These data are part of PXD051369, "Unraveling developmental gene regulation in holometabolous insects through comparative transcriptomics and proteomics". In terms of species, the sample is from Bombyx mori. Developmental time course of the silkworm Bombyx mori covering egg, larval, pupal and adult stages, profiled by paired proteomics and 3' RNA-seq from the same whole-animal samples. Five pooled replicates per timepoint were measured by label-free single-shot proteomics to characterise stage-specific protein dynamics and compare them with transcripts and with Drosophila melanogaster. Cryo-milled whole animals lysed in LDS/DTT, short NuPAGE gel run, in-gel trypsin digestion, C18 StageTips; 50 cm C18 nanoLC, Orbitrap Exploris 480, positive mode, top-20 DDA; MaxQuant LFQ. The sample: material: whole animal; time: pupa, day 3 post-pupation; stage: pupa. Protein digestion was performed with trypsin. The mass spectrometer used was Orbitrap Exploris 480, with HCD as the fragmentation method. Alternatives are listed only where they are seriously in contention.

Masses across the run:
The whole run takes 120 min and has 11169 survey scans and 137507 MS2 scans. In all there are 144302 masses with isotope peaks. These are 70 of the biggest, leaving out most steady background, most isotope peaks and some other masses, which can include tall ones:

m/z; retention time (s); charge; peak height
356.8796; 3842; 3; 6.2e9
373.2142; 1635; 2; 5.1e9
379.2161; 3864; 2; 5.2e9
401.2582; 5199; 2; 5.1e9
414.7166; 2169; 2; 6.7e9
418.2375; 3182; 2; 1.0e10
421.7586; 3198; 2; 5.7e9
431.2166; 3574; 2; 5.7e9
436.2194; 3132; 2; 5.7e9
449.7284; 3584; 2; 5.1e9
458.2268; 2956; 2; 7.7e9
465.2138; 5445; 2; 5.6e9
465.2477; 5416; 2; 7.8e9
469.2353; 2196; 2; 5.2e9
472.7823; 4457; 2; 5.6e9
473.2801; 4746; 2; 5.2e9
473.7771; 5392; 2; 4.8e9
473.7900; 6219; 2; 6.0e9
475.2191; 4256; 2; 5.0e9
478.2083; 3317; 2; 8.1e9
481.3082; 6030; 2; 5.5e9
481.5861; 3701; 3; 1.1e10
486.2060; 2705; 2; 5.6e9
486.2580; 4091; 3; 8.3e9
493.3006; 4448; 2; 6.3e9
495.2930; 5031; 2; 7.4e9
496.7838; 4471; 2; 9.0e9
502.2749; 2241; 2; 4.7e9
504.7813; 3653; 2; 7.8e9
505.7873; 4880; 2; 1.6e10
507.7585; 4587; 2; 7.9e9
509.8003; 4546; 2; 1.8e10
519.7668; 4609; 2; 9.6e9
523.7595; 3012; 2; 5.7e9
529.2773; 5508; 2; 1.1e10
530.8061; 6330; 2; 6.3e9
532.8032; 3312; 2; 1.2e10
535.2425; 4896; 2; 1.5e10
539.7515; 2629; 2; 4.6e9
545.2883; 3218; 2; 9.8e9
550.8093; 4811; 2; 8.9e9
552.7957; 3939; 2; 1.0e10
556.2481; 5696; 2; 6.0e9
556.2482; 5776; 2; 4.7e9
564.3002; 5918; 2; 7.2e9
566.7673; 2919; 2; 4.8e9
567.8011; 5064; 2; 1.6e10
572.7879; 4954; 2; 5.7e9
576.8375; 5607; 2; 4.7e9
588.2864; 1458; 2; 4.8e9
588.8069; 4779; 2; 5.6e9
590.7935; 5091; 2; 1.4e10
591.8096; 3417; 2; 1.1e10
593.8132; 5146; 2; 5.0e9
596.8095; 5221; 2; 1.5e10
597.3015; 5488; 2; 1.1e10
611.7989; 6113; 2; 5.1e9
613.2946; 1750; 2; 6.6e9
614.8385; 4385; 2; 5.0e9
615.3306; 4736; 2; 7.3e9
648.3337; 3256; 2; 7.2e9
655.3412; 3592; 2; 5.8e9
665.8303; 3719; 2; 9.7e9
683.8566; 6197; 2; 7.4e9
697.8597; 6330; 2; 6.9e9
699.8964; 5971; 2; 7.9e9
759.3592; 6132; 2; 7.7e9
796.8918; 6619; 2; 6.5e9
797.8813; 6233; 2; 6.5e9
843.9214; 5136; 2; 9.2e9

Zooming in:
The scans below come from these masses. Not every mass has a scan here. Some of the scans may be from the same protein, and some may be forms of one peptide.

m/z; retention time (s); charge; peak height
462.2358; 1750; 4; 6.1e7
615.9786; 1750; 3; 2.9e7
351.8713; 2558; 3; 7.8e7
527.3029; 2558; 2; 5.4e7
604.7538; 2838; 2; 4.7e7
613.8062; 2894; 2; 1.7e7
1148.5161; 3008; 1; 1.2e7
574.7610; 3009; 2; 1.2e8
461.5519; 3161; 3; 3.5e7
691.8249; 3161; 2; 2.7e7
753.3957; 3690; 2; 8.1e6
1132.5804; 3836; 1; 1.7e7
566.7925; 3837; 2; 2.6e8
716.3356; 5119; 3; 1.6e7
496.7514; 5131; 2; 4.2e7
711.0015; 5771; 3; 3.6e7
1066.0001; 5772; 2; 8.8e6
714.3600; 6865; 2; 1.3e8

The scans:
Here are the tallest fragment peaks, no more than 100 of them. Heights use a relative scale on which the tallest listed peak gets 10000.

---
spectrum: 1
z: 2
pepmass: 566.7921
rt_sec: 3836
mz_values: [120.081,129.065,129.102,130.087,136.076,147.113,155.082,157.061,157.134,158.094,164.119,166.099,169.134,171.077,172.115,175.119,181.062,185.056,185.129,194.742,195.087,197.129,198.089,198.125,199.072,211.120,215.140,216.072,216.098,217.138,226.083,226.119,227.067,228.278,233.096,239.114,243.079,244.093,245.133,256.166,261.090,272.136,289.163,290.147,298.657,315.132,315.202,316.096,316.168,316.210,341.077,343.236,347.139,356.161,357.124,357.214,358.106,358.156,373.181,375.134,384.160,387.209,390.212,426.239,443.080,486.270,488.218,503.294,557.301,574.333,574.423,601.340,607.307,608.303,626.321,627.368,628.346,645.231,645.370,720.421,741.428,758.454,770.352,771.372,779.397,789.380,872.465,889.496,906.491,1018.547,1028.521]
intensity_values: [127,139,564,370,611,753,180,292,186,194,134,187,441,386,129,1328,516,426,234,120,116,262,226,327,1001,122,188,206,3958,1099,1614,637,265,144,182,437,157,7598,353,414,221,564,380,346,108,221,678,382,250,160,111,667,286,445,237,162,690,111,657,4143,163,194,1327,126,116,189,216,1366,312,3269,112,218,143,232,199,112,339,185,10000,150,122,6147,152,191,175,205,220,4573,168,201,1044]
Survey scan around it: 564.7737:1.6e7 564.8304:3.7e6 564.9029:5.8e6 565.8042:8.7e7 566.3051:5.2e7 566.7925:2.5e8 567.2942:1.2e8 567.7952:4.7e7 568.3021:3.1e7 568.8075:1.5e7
Annotated peaks: 175.12 (y1+); 289.16 (y2+); 390.21 (y3+); 503.29 (y4+); 574.33 (y5+); 645.37 (y6+); 758.45 (y7+); 889.50 (y8+); 1018.55 (y9+); 244.09 (b2+); 375.13 (b3+); 488.22 (b4+); 158.09 (y1-NH3+); 272.14 (y2-NH3+); 373.18 (y3-NH3+); 486.27 (y4-NH3+); 557.30 (y5-NH3+); 628.35 (y6-NH3+); 741.43 (y7-NH3+); 872.47 (y8-NH3+); 226.08 (b2-H2O+); 227.07 (b2-NH3+); 357.12 (b3-H2O+); 358.11 (b3-NH3+); 216.10 (a2+); 347.14 (a3+); 157.13 (IA-CO internal); 185.13 (IA internal); 197.13 (IT-H2O internal); 215.14 (IT internal); 217.14 (MI-CO internal); 233.10 (EM-CO internal); 243.08 (EM-H2O internal); 245.13 (MI internal); 256.17 (IAA internal); 261.09 (EM internal); 316.17 (MIA internal); 357.21 (AAIT internal); 387.21 (MIAA internal)
Best candidate: NEMIAAITNR - almost certain
Source protein: Nucleosome assembly protein (692892, A0A8R2DN66)

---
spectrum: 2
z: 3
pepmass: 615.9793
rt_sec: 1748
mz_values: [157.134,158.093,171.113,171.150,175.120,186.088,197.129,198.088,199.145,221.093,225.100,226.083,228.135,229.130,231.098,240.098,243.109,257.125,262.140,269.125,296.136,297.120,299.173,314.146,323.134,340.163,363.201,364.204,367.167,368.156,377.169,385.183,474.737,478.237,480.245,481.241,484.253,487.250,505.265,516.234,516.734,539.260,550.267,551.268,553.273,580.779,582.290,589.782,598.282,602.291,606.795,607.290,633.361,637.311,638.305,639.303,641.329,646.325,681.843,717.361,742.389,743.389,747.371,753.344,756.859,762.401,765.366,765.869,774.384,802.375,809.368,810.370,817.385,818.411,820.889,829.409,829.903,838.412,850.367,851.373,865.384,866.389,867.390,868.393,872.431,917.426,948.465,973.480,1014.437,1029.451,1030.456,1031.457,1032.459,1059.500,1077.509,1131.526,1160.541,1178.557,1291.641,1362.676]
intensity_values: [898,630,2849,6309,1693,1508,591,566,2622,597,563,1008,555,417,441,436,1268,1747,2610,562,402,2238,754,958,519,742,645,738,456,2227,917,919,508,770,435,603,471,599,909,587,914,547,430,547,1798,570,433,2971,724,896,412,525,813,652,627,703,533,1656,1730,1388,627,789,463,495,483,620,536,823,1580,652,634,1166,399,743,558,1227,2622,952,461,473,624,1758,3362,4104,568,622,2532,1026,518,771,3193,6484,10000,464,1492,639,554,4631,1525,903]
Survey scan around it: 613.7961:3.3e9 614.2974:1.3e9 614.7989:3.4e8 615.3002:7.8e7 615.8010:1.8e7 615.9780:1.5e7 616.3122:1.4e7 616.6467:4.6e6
Annotated peaks: 262.14 (y2+); 377.17 (y3+); 505.27 (y4+); 633.36 (y5+); 762.40 (y6+); 948.47 (y8+); 474.74 (y8++); 1077.51 (y9+); 539.26 (y9++); 1178.56 (y10+); 589.78 (y10++); 1291.64 (y11+); 646.33 (y11++); 1362.68 (y12+); 681.84 (y12++); 717.36 (y13++); 774.38 (y14++); 838.41 (y15++); 171.11 (b2+); 299.17 (b3+); 484.25 (b5+); 487.25 (y4-H2O+); 1059.50 (y9-H2O+); 1160.54 (y10-H2O+); 580.78 (y10-H2O++); 765.87 (y14-NH3++); 829.41 (y15-H2O++); 829.90 (y15-NH3++); 257.13 (NAA internal); 314.15 (QNA internal); 385.18 (QNAA internal)
Best candidate: AVQNAAITEGEEKKDDK - almost certain
Source protein: Nucleosome assembly protein (692892, A0A8R2DN66)

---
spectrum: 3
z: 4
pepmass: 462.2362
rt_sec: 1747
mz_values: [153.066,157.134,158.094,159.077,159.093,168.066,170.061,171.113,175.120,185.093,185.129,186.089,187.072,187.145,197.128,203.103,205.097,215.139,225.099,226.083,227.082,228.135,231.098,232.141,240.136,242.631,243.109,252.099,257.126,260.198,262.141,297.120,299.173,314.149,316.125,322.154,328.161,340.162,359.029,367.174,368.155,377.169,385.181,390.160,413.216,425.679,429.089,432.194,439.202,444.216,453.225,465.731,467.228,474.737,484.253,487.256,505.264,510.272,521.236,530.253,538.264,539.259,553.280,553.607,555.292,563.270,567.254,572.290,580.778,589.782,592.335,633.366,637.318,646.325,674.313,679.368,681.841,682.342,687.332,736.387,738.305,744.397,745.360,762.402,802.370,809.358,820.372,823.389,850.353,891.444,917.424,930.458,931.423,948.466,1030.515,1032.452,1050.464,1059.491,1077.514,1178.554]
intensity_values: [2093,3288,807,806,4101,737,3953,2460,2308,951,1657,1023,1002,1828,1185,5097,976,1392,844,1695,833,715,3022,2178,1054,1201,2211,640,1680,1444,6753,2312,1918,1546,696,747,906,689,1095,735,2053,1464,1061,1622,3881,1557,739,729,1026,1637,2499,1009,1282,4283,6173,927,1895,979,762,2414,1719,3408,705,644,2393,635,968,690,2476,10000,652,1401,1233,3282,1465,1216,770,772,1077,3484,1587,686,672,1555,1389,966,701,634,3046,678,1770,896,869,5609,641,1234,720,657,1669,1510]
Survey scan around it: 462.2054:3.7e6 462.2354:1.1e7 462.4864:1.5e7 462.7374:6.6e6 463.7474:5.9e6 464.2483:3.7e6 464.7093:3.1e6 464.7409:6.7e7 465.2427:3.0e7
Same neutral mass as scan 2, at another charge and at about the same time. The peaks in common include scan 2's y8+, y8++, y9+, y9++, y10+, y10++, y11++ and y12++.
Annotated peaks: 262.14 (y2+); 377.17 (y3+); 505.26 (y4+); 762.40 (y6+); 891.44 (y7+); 948.47 (y8+); 474.74 (y8++); 1077.51 (y9+); 539.26 (y9++); 1178.55 (y10+); 589.78 (y10++); 646.33 (y11++); 681.84 (y12++); 171.11 (b2+); 299.17 (b3+); 413.22 (b4+); 484.25 (b5+); 555.29 (b6+); 487.26 (y4-H2O+); 744.40 (y6-H2O+); 930.46 (y8-H2O+); 465.73 (y8-H2O++); 1059.49 (y9-H2O+); 530.25 (y9-H2O++); 580.78 (y10-H2O++); 637.32 (y11-H2O++); 467.23 (b5-NH3+); 538.26 (b6-NH3+); 157.13 (AI-CO internal); 158.09 (NA-CO internal); 159.08 (EG-CO internal); 185.13 (AI internal); 186.09 (NA internal); 187.07 (EG internal); 187.15 (IT-CO internal); 197.13 (IT-H2O internal); 203.10 (TE-CO internal); 215.14 (IT internal); 228.14 (VQ internal); 231.10 (TE internal); 243.11 (QN internal); 257.13 (NAA internal); 314.15 (QNA internal); 682.34 (y12++ isotope)
Best candidate: AVQNAAITEGEEKKDDK - almost certain
Source protein: Nucleosome assembly protein (692892, A0A8R2DN66)

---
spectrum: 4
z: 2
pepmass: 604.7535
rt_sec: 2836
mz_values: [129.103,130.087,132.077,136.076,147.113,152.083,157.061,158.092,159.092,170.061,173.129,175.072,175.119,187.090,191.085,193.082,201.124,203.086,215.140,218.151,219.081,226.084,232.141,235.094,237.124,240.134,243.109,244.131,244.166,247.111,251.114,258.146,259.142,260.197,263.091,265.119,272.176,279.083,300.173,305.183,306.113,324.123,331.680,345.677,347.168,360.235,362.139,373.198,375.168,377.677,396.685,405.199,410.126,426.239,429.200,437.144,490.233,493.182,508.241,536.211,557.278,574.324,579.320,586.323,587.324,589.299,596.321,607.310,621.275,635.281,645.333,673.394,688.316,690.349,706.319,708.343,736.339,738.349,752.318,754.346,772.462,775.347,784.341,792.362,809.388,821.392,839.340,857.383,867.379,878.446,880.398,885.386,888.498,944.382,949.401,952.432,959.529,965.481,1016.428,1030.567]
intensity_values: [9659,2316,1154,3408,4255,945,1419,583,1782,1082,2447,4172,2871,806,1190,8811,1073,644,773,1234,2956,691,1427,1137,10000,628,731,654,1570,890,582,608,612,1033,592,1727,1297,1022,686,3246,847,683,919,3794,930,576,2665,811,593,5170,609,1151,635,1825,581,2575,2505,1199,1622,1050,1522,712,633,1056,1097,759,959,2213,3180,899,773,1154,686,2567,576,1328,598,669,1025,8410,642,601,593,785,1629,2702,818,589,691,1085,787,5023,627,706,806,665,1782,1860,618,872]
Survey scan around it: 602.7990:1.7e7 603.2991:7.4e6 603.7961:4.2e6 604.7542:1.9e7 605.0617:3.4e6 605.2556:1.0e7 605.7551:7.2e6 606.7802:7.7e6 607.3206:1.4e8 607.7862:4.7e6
Annotated peaks: 175.12 (y1+); 232.14 (y2+); 347.17 (y3+); 244.13 (b2+); 158.09 (y1-NH3+)
Best candidate: KDNNM[Oxidation]QDDGR - less likely
Source protein: Chitin-binding type-2 domain-containing protein (A0A8R2QWX4), if the peptide is right

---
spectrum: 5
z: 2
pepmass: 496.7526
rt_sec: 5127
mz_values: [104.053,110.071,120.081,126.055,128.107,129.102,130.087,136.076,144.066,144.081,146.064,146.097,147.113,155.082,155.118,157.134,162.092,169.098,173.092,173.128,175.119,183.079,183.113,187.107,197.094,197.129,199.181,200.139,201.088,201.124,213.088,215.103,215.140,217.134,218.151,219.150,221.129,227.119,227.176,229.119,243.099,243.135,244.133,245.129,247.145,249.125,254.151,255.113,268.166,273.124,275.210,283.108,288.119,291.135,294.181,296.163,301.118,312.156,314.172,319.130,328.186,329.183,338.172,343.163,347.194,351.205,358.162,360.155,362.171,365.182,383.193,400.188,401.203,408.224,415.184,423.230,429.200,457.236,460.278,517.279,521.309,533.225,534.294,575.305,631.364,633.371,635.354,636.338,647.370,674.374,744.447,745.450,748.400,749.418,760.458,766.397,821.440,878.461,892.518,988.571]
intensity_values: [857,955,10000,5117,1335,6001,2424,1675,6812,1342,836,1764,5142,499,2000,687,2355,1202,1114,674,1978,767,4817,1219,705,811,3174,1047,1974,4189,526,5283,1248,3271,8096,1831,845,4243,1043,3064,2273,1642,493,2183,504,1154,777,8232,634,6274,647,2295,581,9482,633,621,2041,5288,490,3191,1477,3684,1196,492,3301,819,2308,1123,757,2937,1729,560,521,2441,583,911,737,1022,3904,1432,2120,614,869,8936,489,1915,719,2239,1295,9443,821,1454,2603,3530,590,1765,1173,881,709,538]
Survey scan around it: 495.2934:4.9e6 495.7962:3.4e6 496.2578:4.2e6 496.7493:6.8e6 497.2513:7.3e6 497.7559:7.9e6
Annotated peaks: 147.11 (y1+); 218.15 (y2+); 347.19 (y3+); 460.28 (y4+); 575.31 (y5+); 674.37 (y6+); 821.44 (y7+); 319.13 (b2+); 533.23 (b4+); 129.10 (y1-H2O+); 130.09 (y1-NH3+); 200.14 (y2-H2O+); 201.12 (y2-NH3+); 329.18 (y3-H2O+); 301.12 (b2-H2O+); 400.19 (b3-H2O+); 144.07 (a1+); 291.14 (a2+); 296.16 (IEA-H2O internal); 314.17 (IEA internal); 328.19 (VDI internal); 358.16 (DIE internal); 362.17 (FVD internal); 429.20 (DIEA internal); 120.08 (imm(F))
Best candidate: [Acetyl]-EFVDIEAK - more likely than not
Source protein: Nucleosome assembly protein (692892, A0A8R2DN66), if the peptide is right

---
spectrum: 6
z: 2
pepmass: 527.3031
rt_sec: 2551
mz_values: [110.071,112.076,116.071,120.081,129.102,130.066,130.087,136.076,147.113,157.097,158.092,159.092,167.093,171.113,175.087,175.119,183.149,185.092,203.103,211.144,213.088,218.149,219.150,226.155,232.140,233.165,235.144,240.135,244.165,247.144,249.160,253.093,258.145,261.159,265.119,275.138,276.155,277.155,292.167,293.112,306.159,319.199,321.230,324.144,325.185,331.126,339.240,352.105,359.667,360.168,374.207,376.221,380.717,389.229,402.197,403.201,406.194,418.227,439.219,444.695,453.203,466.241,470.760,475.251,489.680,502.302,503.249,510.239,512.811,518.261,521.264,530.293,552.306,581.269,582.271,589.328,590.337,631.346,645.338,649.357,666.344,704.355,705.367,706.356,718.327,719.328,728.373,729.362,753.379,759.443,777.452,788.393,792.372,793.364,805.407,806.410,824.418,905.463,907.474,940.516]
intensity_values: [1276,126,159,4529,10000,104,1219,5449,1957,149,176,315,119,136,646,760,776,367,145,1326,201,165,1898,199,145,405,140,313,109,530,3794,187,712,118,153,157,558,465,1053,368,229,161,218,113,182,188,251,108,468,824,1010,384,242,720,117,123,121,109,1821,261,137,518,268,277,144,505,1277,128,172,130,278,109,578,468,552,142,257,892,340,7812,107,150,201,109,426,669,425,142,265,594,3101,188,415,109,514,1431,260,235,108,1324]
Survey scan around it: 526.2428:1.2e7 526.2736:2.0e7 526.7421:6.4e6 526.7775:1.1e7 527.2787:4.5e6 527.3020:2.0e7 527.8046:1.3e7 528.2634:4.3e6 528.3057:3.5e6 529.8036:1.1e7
Annotated peaks: 147.11 (y1+); 276.16 (y2+); 439.22 (y3+); 552.31 (y4+); 649.36 (y5+); 325.19 (y5++); 777.45 (y6+); 389.23 (y6++); 940.52 (y7+); 470.76 (y7++); 277.16 (b2+); 502.30 (b4+); 129.10 (y1-H2O+); 130.09 (y1-NH3+); 258.15 (y2-H2O+); 631.35 (y5-H2O+); 759.44 (y6-H2O+); 249.16 (a2+); 183.15 (PL-CO internal); 211.14 (PL internal); 226.16 (KP internal); 265.12 (YE-CO internal); 292.17 (YK internal); 293.11 (YE internal); 339.24 (KPL internal); 374.21 (PLY internal); 503.25 (PLYE internal); 136.08 (imm(Y))
Best candidate: LYKPLYEK - almost certain
Source protein: Nucleosome assembly protein (692892, A0A8R2DN66)
Apparently also in the isolation window: FVTDNVGTAK (2+, m/z 526.27): 218.15 (y2+); 247.14 (b2+); 319.20 (y3+); 376.22 (y4+); 589.33 (y6+); 704.36 (y7+); 805.41 (y8+)

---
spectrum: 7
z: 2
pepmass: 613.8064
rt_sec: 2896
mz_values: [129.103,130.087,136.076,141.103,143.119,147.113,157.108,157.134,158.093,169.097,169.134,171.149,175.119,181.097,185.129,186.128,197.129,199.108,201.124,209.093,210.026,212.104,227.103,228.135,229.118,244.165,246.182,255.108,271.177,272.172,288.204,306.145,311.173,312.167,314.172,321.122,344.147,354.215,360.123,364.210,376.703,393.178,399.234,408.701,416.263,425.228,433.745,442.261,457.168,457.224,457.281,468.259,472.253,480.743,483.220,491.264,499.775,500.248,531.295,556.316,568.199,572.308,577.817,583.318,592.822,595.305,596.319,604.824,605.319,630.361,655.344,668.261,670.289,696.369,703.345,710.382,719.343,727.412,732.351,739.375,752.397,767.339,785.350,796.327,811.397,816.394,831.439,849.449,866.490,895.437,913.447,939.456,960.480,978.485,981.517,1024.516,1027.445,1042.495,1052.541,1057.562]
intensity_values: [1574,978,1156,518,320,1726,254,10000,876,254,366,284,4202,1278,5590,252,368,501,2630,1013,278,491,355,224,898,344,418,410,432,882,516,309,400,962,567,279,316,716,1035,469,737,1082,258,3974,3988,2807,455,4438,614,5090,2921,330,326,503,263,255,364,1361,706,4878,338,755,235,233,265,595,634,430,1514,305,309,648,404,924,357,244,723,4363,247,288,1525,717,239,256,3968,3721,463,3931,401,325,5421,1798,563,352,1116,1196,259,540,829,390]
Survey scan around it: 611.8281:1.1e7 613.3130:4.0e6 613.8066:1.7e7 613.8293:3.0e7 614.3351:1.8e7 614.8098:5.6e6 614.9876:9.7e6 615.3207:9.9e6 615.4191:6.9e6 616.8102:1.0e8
Annotated peaks: 147.11 (y1+); 246.18 (y2+); 457.28 (y4+); 572.31 (y5+); 719.34 (y6+); 816.39 (y7+); 408.70 (y7++); 913.45 (y8+); 457.22 (y8++); 1042.50 (y9+); 185.13 (b2+); 314.17 (b3+); 129.10 (y1-H2O+); 130.09 (y1-NH3+); 655.34 (y6-CH4SO+); 752.40 (y7-CH4SO+); 376.70 (y7-CH4SO++); 849.45 (y8-CH4SO+); 895.44 (y8-H2O+); 425.23 (y8-CH4SO++); 978.49 (y9-CH4SO+); 157.13 (a2+); 311.17 (PNV internal); 360.12 (PM[Oxidation]D internal); 670.29 (PM[Oxidation]DPNV internal)
Best candidate: AIEPPM[Oxidation]DPNVK - almost certain
Source protein: Nucleosome assembly protein (692892, A0A8R2DN66)
Apparently also in the isolation window: DLDRPVDQIR (2+, m/z 613.83): 175.12 (y1+); 229.12 (b2+); 288.20 (y2+); 344.15 (b3+); 416.26 (y3+); 500.25 (b4+); 630.36 (y5+); 696.37 (b6+); 727.41 (y6+); 811.40 (b7+); 939.46 (b8+); 1052.54 (b9+)

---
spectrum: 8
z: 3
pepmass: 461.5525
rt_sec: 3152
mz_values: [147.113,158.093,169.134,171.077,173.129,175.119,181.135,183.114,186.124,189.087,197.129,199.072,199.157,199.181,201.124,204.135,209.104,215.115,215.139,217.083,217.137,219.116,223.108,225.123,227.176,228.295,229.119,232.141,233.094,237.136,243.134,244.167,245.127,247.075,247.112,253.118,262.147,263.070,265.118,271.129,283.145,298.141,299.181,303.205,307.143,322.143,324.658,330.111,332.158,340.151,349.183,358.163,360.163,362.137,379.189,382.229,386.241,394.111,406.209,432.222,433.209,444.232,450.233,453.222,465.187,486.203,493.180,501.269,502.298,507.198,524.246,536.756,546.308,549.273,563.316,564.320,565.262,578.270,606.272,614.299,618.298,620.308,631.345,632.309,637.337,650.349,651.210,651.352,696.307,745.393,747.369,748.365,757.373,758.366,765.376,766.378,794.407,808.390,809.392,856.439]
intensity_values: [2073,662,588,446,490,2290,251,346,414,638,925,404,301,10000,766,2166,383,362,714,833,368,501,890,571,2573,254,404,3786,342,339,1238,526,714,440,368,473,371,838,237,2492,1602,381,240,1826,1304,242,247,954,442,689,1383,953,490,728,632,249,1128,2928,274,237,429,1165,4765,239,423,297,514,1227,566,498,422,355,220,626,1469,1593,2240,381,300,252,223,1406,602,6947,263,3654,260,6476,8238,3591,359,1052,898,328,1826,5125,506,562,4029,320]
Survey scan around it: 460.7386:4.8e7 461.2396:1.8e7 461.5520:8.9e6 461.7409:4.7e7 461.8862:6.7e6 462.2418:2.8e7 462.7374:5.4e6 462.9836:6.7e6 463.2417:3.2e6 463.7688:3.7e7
Annotated peaks: 147.11 (y1+); 307.14 (y2+); 549.27 (y4+); 620.31 (y5+); 757.37 (y6+); 379.19 (y6++); 856.44 (y7+); 536.76 (y9++); 618.30 (y10++); 283.15 (a2+)
Best candidate: FYSEVHALEC[Carbamidomethyl]K - highly likely
Source protein: Nucleosome assembly protein (692892, A0A8R2DN66)

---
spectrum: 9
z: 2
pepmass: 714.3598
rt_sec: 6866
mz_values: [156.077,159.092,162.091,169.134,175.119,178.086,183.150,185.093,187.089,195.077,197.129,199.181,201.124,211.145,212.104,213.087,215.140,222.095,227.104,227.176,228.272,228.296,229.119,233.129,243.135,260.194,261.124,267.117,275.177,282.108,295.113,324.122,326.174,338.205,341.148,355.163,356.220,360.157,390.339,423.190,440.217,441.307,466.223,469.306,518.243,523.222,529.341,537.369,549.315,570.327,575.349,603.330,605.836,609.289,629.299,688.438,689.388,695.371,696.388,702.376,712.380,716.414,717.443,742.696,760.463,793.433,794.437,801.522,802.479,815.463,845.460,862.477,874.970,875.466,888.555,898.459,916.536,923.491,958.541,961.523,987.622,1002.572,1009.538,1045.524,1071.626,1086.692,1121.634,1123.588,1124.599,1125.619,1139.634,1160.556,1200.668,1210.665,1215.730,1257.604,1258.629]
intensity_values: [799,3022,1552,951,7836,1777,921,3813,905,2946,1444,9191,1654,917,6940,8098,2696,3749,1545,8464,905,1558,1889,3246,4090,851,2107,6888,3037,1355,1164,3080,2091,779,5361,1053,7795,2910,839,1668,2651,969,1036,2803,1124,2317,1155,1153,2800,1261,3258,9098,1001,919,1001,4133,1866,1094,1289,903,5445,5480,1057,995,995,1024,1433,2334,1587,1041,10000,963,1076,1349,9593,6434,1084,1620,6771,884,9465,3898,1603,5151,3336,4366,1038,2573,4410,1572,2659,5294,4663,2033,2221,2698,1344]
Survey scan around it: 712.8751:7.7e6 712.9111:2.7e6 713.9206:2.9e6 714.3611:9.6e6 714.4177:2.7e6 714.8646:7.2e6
Annotated peaks: 175.12 (y1+); 549.32 (y4+); 712.38 (y5+); 898.46 (y6+); 1045.52 (y7+); 1160.56 (y8+); 1257.60 (y9+); 159.09 (imm(W))
Best candidate: GIPDFWYNIFR - highly likely
Source protein: Nucleosome assembly protein (692892, A0A8R2DN66)

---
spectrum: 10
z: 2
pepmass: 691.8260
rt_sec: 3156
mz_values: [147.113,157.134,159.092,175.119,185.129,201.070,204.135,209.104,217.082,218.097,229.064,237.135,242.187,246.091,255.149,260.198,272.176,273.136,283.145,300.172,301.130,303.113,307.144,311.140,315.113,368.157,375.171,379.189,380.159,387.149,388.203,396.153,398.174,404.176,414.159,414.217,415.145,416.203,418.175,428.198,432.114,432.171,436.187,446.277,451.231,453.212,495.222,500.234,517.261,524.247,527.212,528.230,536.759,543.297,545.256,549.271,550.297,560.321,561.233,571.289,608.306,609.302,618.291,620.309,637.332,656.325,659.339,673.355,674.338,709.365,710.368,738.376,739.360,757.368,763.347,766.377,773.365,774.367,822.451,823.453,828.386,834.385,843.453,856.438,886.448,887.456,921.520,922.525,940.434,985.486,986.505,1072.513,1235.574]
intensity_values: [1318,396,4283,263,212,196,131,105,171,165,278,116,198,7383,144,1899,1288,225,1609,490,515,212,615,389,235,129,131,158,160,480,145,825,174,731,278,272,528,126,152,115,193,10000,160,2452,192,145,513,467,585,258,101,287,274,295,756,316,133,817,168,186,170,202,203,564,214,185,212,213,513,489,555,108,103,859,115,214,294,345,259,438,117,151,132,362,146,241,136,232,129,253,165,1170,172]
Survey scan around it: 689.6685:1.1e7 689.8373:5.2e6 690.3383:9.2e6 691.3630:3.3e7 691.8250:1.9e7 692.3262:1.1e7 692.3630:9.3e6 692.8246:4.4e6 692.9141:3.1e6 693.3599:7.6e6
Same neutral mass as scan 8, in a different charge state and at about the same time. The peaks in common include that scan's y2+, y4+, y5+, y6+, y6++, y7+, y9++ and y10++.
Annotated peaks: 147.11 (y1+); 307.14 (y2+); 436.19 (y3+); 549.27 (y4+); 620.31 (y5+); 757.37 (y6+); 379.19 (y6++); 856.44 (y7+); 985.49 (y8+); 1072.51 (y9+); 536.76 (y9++); 1235.57 (y10+); 618.29 (y10++); 311.14 (b2+); 398.17 (b3+); 527.21 (b4+); 763.35 (b6+); 834.39 (b7+); 418.18 (y3-H2O+); 739.36 (y6-H2O+); 380.16 (b3-H2O+); 283.15 (a2+)
Best candidate: FYSEVHALEC[Carbamidomethyl]K - almost certain
Source protein: Nucleosome assembly protein (692892, A0A8R2DN66)

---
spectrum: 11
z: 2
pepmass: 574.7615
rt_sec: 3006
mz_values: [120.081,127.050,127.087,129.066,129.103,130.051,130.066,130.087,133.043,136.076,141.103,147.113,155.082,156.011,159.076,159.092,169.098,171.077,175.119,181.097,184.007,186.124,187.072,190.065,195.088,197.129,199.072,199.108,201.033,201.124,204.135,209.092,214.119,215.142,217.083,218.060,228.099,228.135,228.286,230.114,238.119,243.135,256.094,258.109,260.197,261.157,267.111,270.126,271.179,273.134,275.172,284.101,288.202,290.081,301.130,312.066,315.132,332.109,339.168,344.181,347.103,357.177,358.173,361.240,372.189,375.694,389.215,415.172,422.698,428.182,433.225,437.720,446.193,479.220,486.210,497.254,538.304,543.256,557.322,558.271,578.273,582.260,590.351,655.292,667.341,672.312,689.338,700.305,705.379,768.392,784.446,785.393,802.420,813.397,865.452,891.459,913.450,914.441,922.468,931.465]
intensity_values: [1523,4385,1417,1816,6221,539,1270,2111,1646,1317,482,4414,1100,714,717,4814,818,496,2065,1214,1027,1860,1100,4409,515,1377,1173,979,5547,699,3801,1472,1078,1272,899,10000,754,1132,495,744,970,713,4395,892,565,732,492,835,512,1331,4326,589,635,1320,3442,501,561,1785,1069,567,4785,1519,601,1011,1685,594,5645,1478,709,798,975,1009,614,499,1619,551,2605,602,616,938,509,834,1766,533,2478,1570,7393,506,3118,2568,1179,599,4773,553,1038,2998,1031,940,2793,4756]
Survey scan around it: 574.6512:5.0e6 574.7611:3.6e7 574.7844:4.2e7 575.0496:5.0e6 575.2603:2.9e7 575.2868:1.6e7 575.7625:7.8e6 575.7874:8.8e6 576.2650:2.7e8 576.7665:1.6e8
Annotated peaks: 147.11 (y1+); 204.14 (y2+); 275.17 (y3+); 389.22 (y4+); 689.34 (y6+); 802.42 (y7+); 931.47 (y8+); 218.06 (b2+); 347.10 (b3+); 129.10 (y1-H2O+); 130.09 (y1-NH3+); 186.12 (y2-H2O+); 372.19 (y4-NH3+); 558.27 (y5-NH3+); 672.31 (y6-NH3+); 785.39 (y7-NH3+); 913.45 (y8-H2O+); 914.44 (y8-NH3+); 190.07 (a2+); 339.17 (EIN-H2O internal); 357.18 (EIN internal); 415.17 (NWN internal); 486.21 (NWNA internal); 543.26 (EINW internal); 133.04 (imm(C(cam))); 159.09 (imm(W))
Best candidate: GC[Carbamidomethyl]EINWNAGK - almost certain
Source protein: Nucleosome assembly protein (692892, A0A8R2DN66)
Apparently also in the isolation window: AGEWDTQTIK (2+, m/z 574.78): 129.07 (b2+); 258.11 (b3+); 260.20 (y2+); 590.35 (y5+); 705.38 (y6+); 891.46 (y7+)

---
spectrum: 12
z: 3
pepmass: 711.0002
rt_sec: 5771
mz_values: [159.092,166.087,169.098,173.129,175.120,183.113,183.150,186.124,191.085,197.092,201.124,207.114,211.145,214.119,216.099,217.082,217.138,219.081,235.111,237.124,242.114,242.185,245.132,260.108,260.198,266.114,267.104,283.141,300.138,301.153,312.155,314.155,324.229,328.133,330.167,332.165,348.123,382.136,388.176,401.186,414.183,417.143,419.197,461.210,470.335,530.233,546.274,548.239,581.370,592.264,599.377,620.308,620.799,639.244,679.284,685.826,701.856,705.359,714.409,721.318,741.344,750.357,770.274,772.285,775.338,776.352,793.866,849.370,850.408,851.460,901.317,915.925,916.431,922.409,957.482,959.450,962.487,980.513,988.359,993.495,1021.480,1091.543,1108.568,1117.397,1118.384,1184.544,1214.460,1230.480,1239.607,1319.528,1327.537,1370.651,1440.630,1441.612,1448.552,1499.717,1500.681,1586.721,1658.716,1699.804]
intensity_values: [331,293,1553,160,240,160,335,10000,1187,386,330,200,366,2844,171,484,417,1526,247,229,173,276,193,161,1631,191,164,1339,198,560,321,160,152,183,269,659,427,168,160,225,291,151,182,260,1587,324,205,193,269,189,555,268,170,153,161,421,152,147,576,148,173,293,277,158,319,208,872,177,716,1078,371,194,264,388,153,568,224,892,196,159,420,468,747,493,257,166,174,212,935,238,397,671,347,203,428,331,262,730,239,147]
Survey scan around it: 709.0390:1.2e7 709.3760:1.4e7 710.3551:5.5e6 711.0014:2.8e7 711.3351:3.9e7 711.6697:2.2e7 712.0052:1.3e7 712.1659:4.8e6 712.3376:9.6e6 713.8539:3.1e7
Annotated peaks: 260.20 (y2+); 470.34 (y4+); 599.38 (y5+); 714.41 (y6+); 851.46 (y7+); 980.51 (y8+); 1108.57 (y9+); 1239.61 (y10+); 620.31 (y10++); 1370.65 (y11+); 685.83 (y11++); 750.36 (y12++); 1586.72 (y13+); 793.87 (y13++); 1699.80 (y14+); 850.41 (y14++); 915.93 (y15++); 959.45 (y16++); 214.12 (b2+); 301.15 (b3+); 242.19 (y2-H2O+); 581.37 (y5-H2O+); 962.49 (y8-H2O+); 1091.54 (y9-NH3+); 546.27 (y9-NH3++); 741.34 (y12-H2O++); 197.09 (b2-NH3+); 283.14 (b3-H2O+); 414.18 (b4-H2O+); 186.12 (a2+); 173.13 (LS-CO internal); 183.11 (LS-H2O internal); 183.15 (PI-CO internal); 191.09 (SM-CO internal); 201.12 (LS internal); 211.15 (PI internal); 217.08 (SE internal); 217.14 (ML-CO internal); 219.08 (SM internal); 245.13 (ML internal); 260.11 (MQ internal); 312.16 (LSE-H2O internal); 314.16 (SML-H2O internal); 324.23 (PIL internal); 330.17 (LSE internal); 332.17 (SML internal); 348.12 (SEM internal); 382.14 (EHD internal); 419.20 (SMLS internal); 461.21 (MLSE internal); 916.43 (y15++ isotope)
Best candidate: NVSMLSEMMQEHDEPILK - almost certain
Source protein: Nucleosome assembly protein (692892, A0A8R2DN66)

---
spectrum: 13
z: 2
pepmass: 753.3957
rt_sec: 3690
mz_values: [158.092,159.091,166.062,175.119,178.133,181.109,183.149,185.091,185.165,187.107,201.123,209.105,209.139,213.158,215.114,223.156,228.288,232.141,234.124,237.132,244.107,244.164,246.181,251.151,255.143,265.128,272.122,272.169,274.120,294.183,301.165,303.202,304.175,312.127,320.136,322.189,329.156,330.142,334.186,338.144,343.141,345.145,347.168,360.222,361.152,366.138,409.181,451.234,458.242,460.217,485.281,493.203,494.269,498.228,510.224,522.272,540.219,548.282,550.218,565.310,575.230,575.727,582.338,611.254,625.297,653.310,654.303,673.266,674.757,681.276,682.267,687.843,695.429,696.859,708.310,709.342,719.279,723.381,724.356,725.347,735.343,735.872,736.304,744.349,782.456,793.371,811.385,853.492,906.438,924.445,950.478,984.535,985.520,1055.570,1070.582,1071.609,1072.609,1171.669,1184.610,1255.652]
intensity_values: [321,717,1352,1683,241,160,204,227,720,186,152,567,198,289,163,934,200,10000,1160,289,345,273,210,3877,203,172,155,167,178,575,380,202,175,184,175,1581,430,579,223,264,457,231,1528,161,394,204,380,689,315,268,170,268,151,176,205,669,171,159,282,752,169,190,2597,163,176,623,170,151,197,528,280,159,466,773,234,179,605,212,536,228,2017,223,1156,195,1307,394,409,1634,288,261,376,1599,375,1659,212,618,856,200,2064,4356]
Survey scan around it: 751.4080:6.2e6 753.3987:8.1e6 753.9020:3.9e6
Annotated peaks: 175.12 (y1+); 485.28 (y4+); 582.34 (y5+); 695.43 (y6+); 782.46 (y7+); 853.49 (y8+); 984.54 (y9+); 1055.57 (y10+); 1184.61 (y11+); 1255.65 (y12+); 696.86 (y13++); 251.15 (b2+); 322.19 (b3+); 451.23 (b4+); 522.27 (b5+); 653.31 (b6+); 724.36 (b7+); 811.39 (b8+); 158.09 (y1-NH3+); 565.31 (y5-NH3+); 304.18 (b3-H2O+); 793.37 (b8-H2O+); 223.16 (a2+); 181.11 (HA-CO internal); 201.12 (SL internal); 209.11 (HA internal)
Best candidate: LHAEAMASLPPNVR - highly likely
Source protein: Nucleosome assembly protein (692892, A0A8R2DN66)

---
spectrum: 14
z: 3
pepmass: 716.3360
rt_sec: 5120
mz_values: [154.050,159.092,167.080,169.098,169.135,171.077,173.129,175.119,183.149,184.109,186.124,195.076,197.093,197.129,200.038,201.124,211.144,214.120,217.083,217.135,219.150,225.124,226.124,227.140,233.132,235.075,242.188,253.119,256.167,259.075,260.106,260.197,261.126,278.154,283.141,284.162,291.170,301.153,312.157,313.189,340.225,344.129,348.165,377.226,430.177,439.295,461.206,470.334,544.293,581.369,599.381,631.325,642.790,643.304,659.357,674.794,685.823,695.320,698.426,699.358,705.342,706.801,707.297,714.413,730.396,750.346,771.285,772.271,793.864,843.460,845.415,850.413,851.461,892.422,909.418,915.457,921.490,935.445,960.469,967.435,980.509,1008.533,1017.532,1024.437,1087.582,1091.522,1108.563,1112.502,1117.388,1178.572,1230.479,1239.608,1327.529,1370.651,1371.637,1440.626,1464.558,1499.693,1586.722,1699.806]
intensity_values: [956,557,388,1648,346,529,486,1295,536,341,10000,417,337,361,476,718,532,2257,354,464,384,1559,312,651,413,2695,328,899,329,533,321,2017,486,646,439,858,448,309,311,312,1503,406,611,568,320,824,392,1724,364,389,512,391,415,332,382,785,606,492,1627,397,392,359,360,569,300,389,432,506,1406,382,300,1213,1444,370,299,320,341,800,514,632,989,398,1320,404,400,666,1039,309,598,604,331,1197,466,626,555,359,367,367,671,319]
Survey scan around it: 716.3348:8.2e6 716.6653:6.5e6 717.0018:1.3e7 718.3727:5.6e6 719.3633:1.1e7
Against scan 12, the neutral mass is about 16.01 Da heavier. Recurring here: that scan's y10+, y11+, y11++, y12++, y13+, y13++, y14+ and y14++. Moved by the same mass, divided by the ion's charge: that scan's y16++ to 967.44.
Annotated peaks: 260.20 (y2+); 470.33 (y4+); 599.38 (y5+); 714.41 (y6+); 851.46 (y7+); 980.51 (y8+); 1108.56 (y9+); 1239.61 (y10+); 1370.65 (y11+); 685.82 (y11++); 1499.69 (y12+); 750.35 (y12++); 1586.72 (y13+); 793.86 (y13++); 1699.81 (y14+); 850.41 (y14++); 967.44 (y16++); 214.12 (b2+); 301.15 (b3+); 242.19 (y2-H2O+); 581.37 (y5-H2O+); 1091.52 (y9-NH3+); 935.45 (y16-CH4SO++); 197.09 (b2-NH3+); 283.14 (b3-H2O+); 430.18 (b4-H2O+); 186.12 (a2+); 173.13 (LS-CO internal); 183.15 (PI-CO internal); 201.12 (LS internal); 211.14 (PI internal); 217.08 (SE internal); 233.13 (M[Oxidation]L-CO internal); 235.08 (SM[Oxidation] internal); 260.11 (MQ internal); 261.13 (M[Oxidation]L internal); 461.21 (LSEM internal)
Best candidate: NVSM[Oxidation]LSEMMQEHDEPILK - almost certain
Source protein: Nucleosome assembly protein (692892, A0A8R2DN66)

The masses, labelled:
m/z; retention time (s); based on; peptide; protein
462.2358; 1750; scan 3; AVQNAAITEGEEKKDDK; Nucleosome assembly protein (A0A8R2DN66)
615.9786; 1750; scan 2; AVQNAAITEGEEKKDDK; Nucleosome assembly protein (A0A8R2DN66)
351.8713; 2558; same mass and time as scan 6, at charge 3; LYKPLYEK; Nucleosome assembly protein (A0A8R2DN66)
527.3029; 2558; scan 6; LYKPLYEK; Nucleosome assembly protein (A0A8R2DN66)
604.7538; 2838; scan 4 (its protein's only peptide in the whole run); KDNNM[Oxidation]QDDGR (only a guess); Chitin-binding type-2 domain-containing protein (A0A8R2QWX4), if the peptide is right (rests on one peptide)
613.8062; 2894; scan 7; AIEPPM[Oxidation]DPNVK; Nucleosome assembly protein (A0A8R2DN66)
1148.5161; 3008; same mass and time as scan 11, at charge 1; GC[Carbamidomethyl]EINWNAGK; Nucleosome assembly protein (A0A8R2DN66)
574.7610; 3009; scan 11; GC[Carbamidomethyl]EINWNAGK; Nucleosome assembly protein (A0A8R2DN66)
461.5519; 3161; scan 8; FYSEVHALEC[Carbamidomethyl]K; Nucleosome assembly protein (A0A8R2DN66)
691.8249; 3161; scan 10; FYSEVHALEC[Carbamidomethyl]K; Nucleosome assembly protein (A0A8R2DN66)
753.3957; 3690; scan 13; LHAEAMASLPPNVR; Nucleosome assembly protein (A0A8R2DN66)
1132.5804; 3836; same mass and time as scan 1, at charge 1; NEMIAAITNR; Nucleosome assembly protein (A0A8R2DN66)
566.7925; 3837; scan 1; NEMIAAITNR; Nucleosome assembly protein (A0A8R2DN66)
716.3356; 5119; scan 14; NVSM[Oxidation]LSEMMQEHDEPILK; Nucleosome assembly protein (A0A8R2DN66)
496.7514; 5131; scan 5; [Acetyl]-EFVDIEAK (uncertain); Nucleosome assembly protein (A0A8R2DN66), if the peptide is right
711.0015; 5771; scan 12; NVSMLSEMMQEHDEPILK; Nucleosome assembly protein (A0A8R2DN66)
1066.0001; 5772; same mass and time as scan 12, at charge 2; NVSMLSEMMQEHDEPILK; Nucleosome assembly protein (A0A8R2DN66)
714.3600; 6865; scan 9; GIPDFWYNIFR; Nucleosome assembly protein (A0A8R2DN66)

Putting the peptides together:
- Scans 1, 2, 3, 6, 7, 8, 9, 10, 11, 12, 13 and 14: 9 peptides of Nucleosome assembly protein (692892, A0A8R2DN66). These scans cover residues 104-127, 147-157, 161-168, 200-256 and 317-326 of its 458 residues. Scan 5 may belong here too.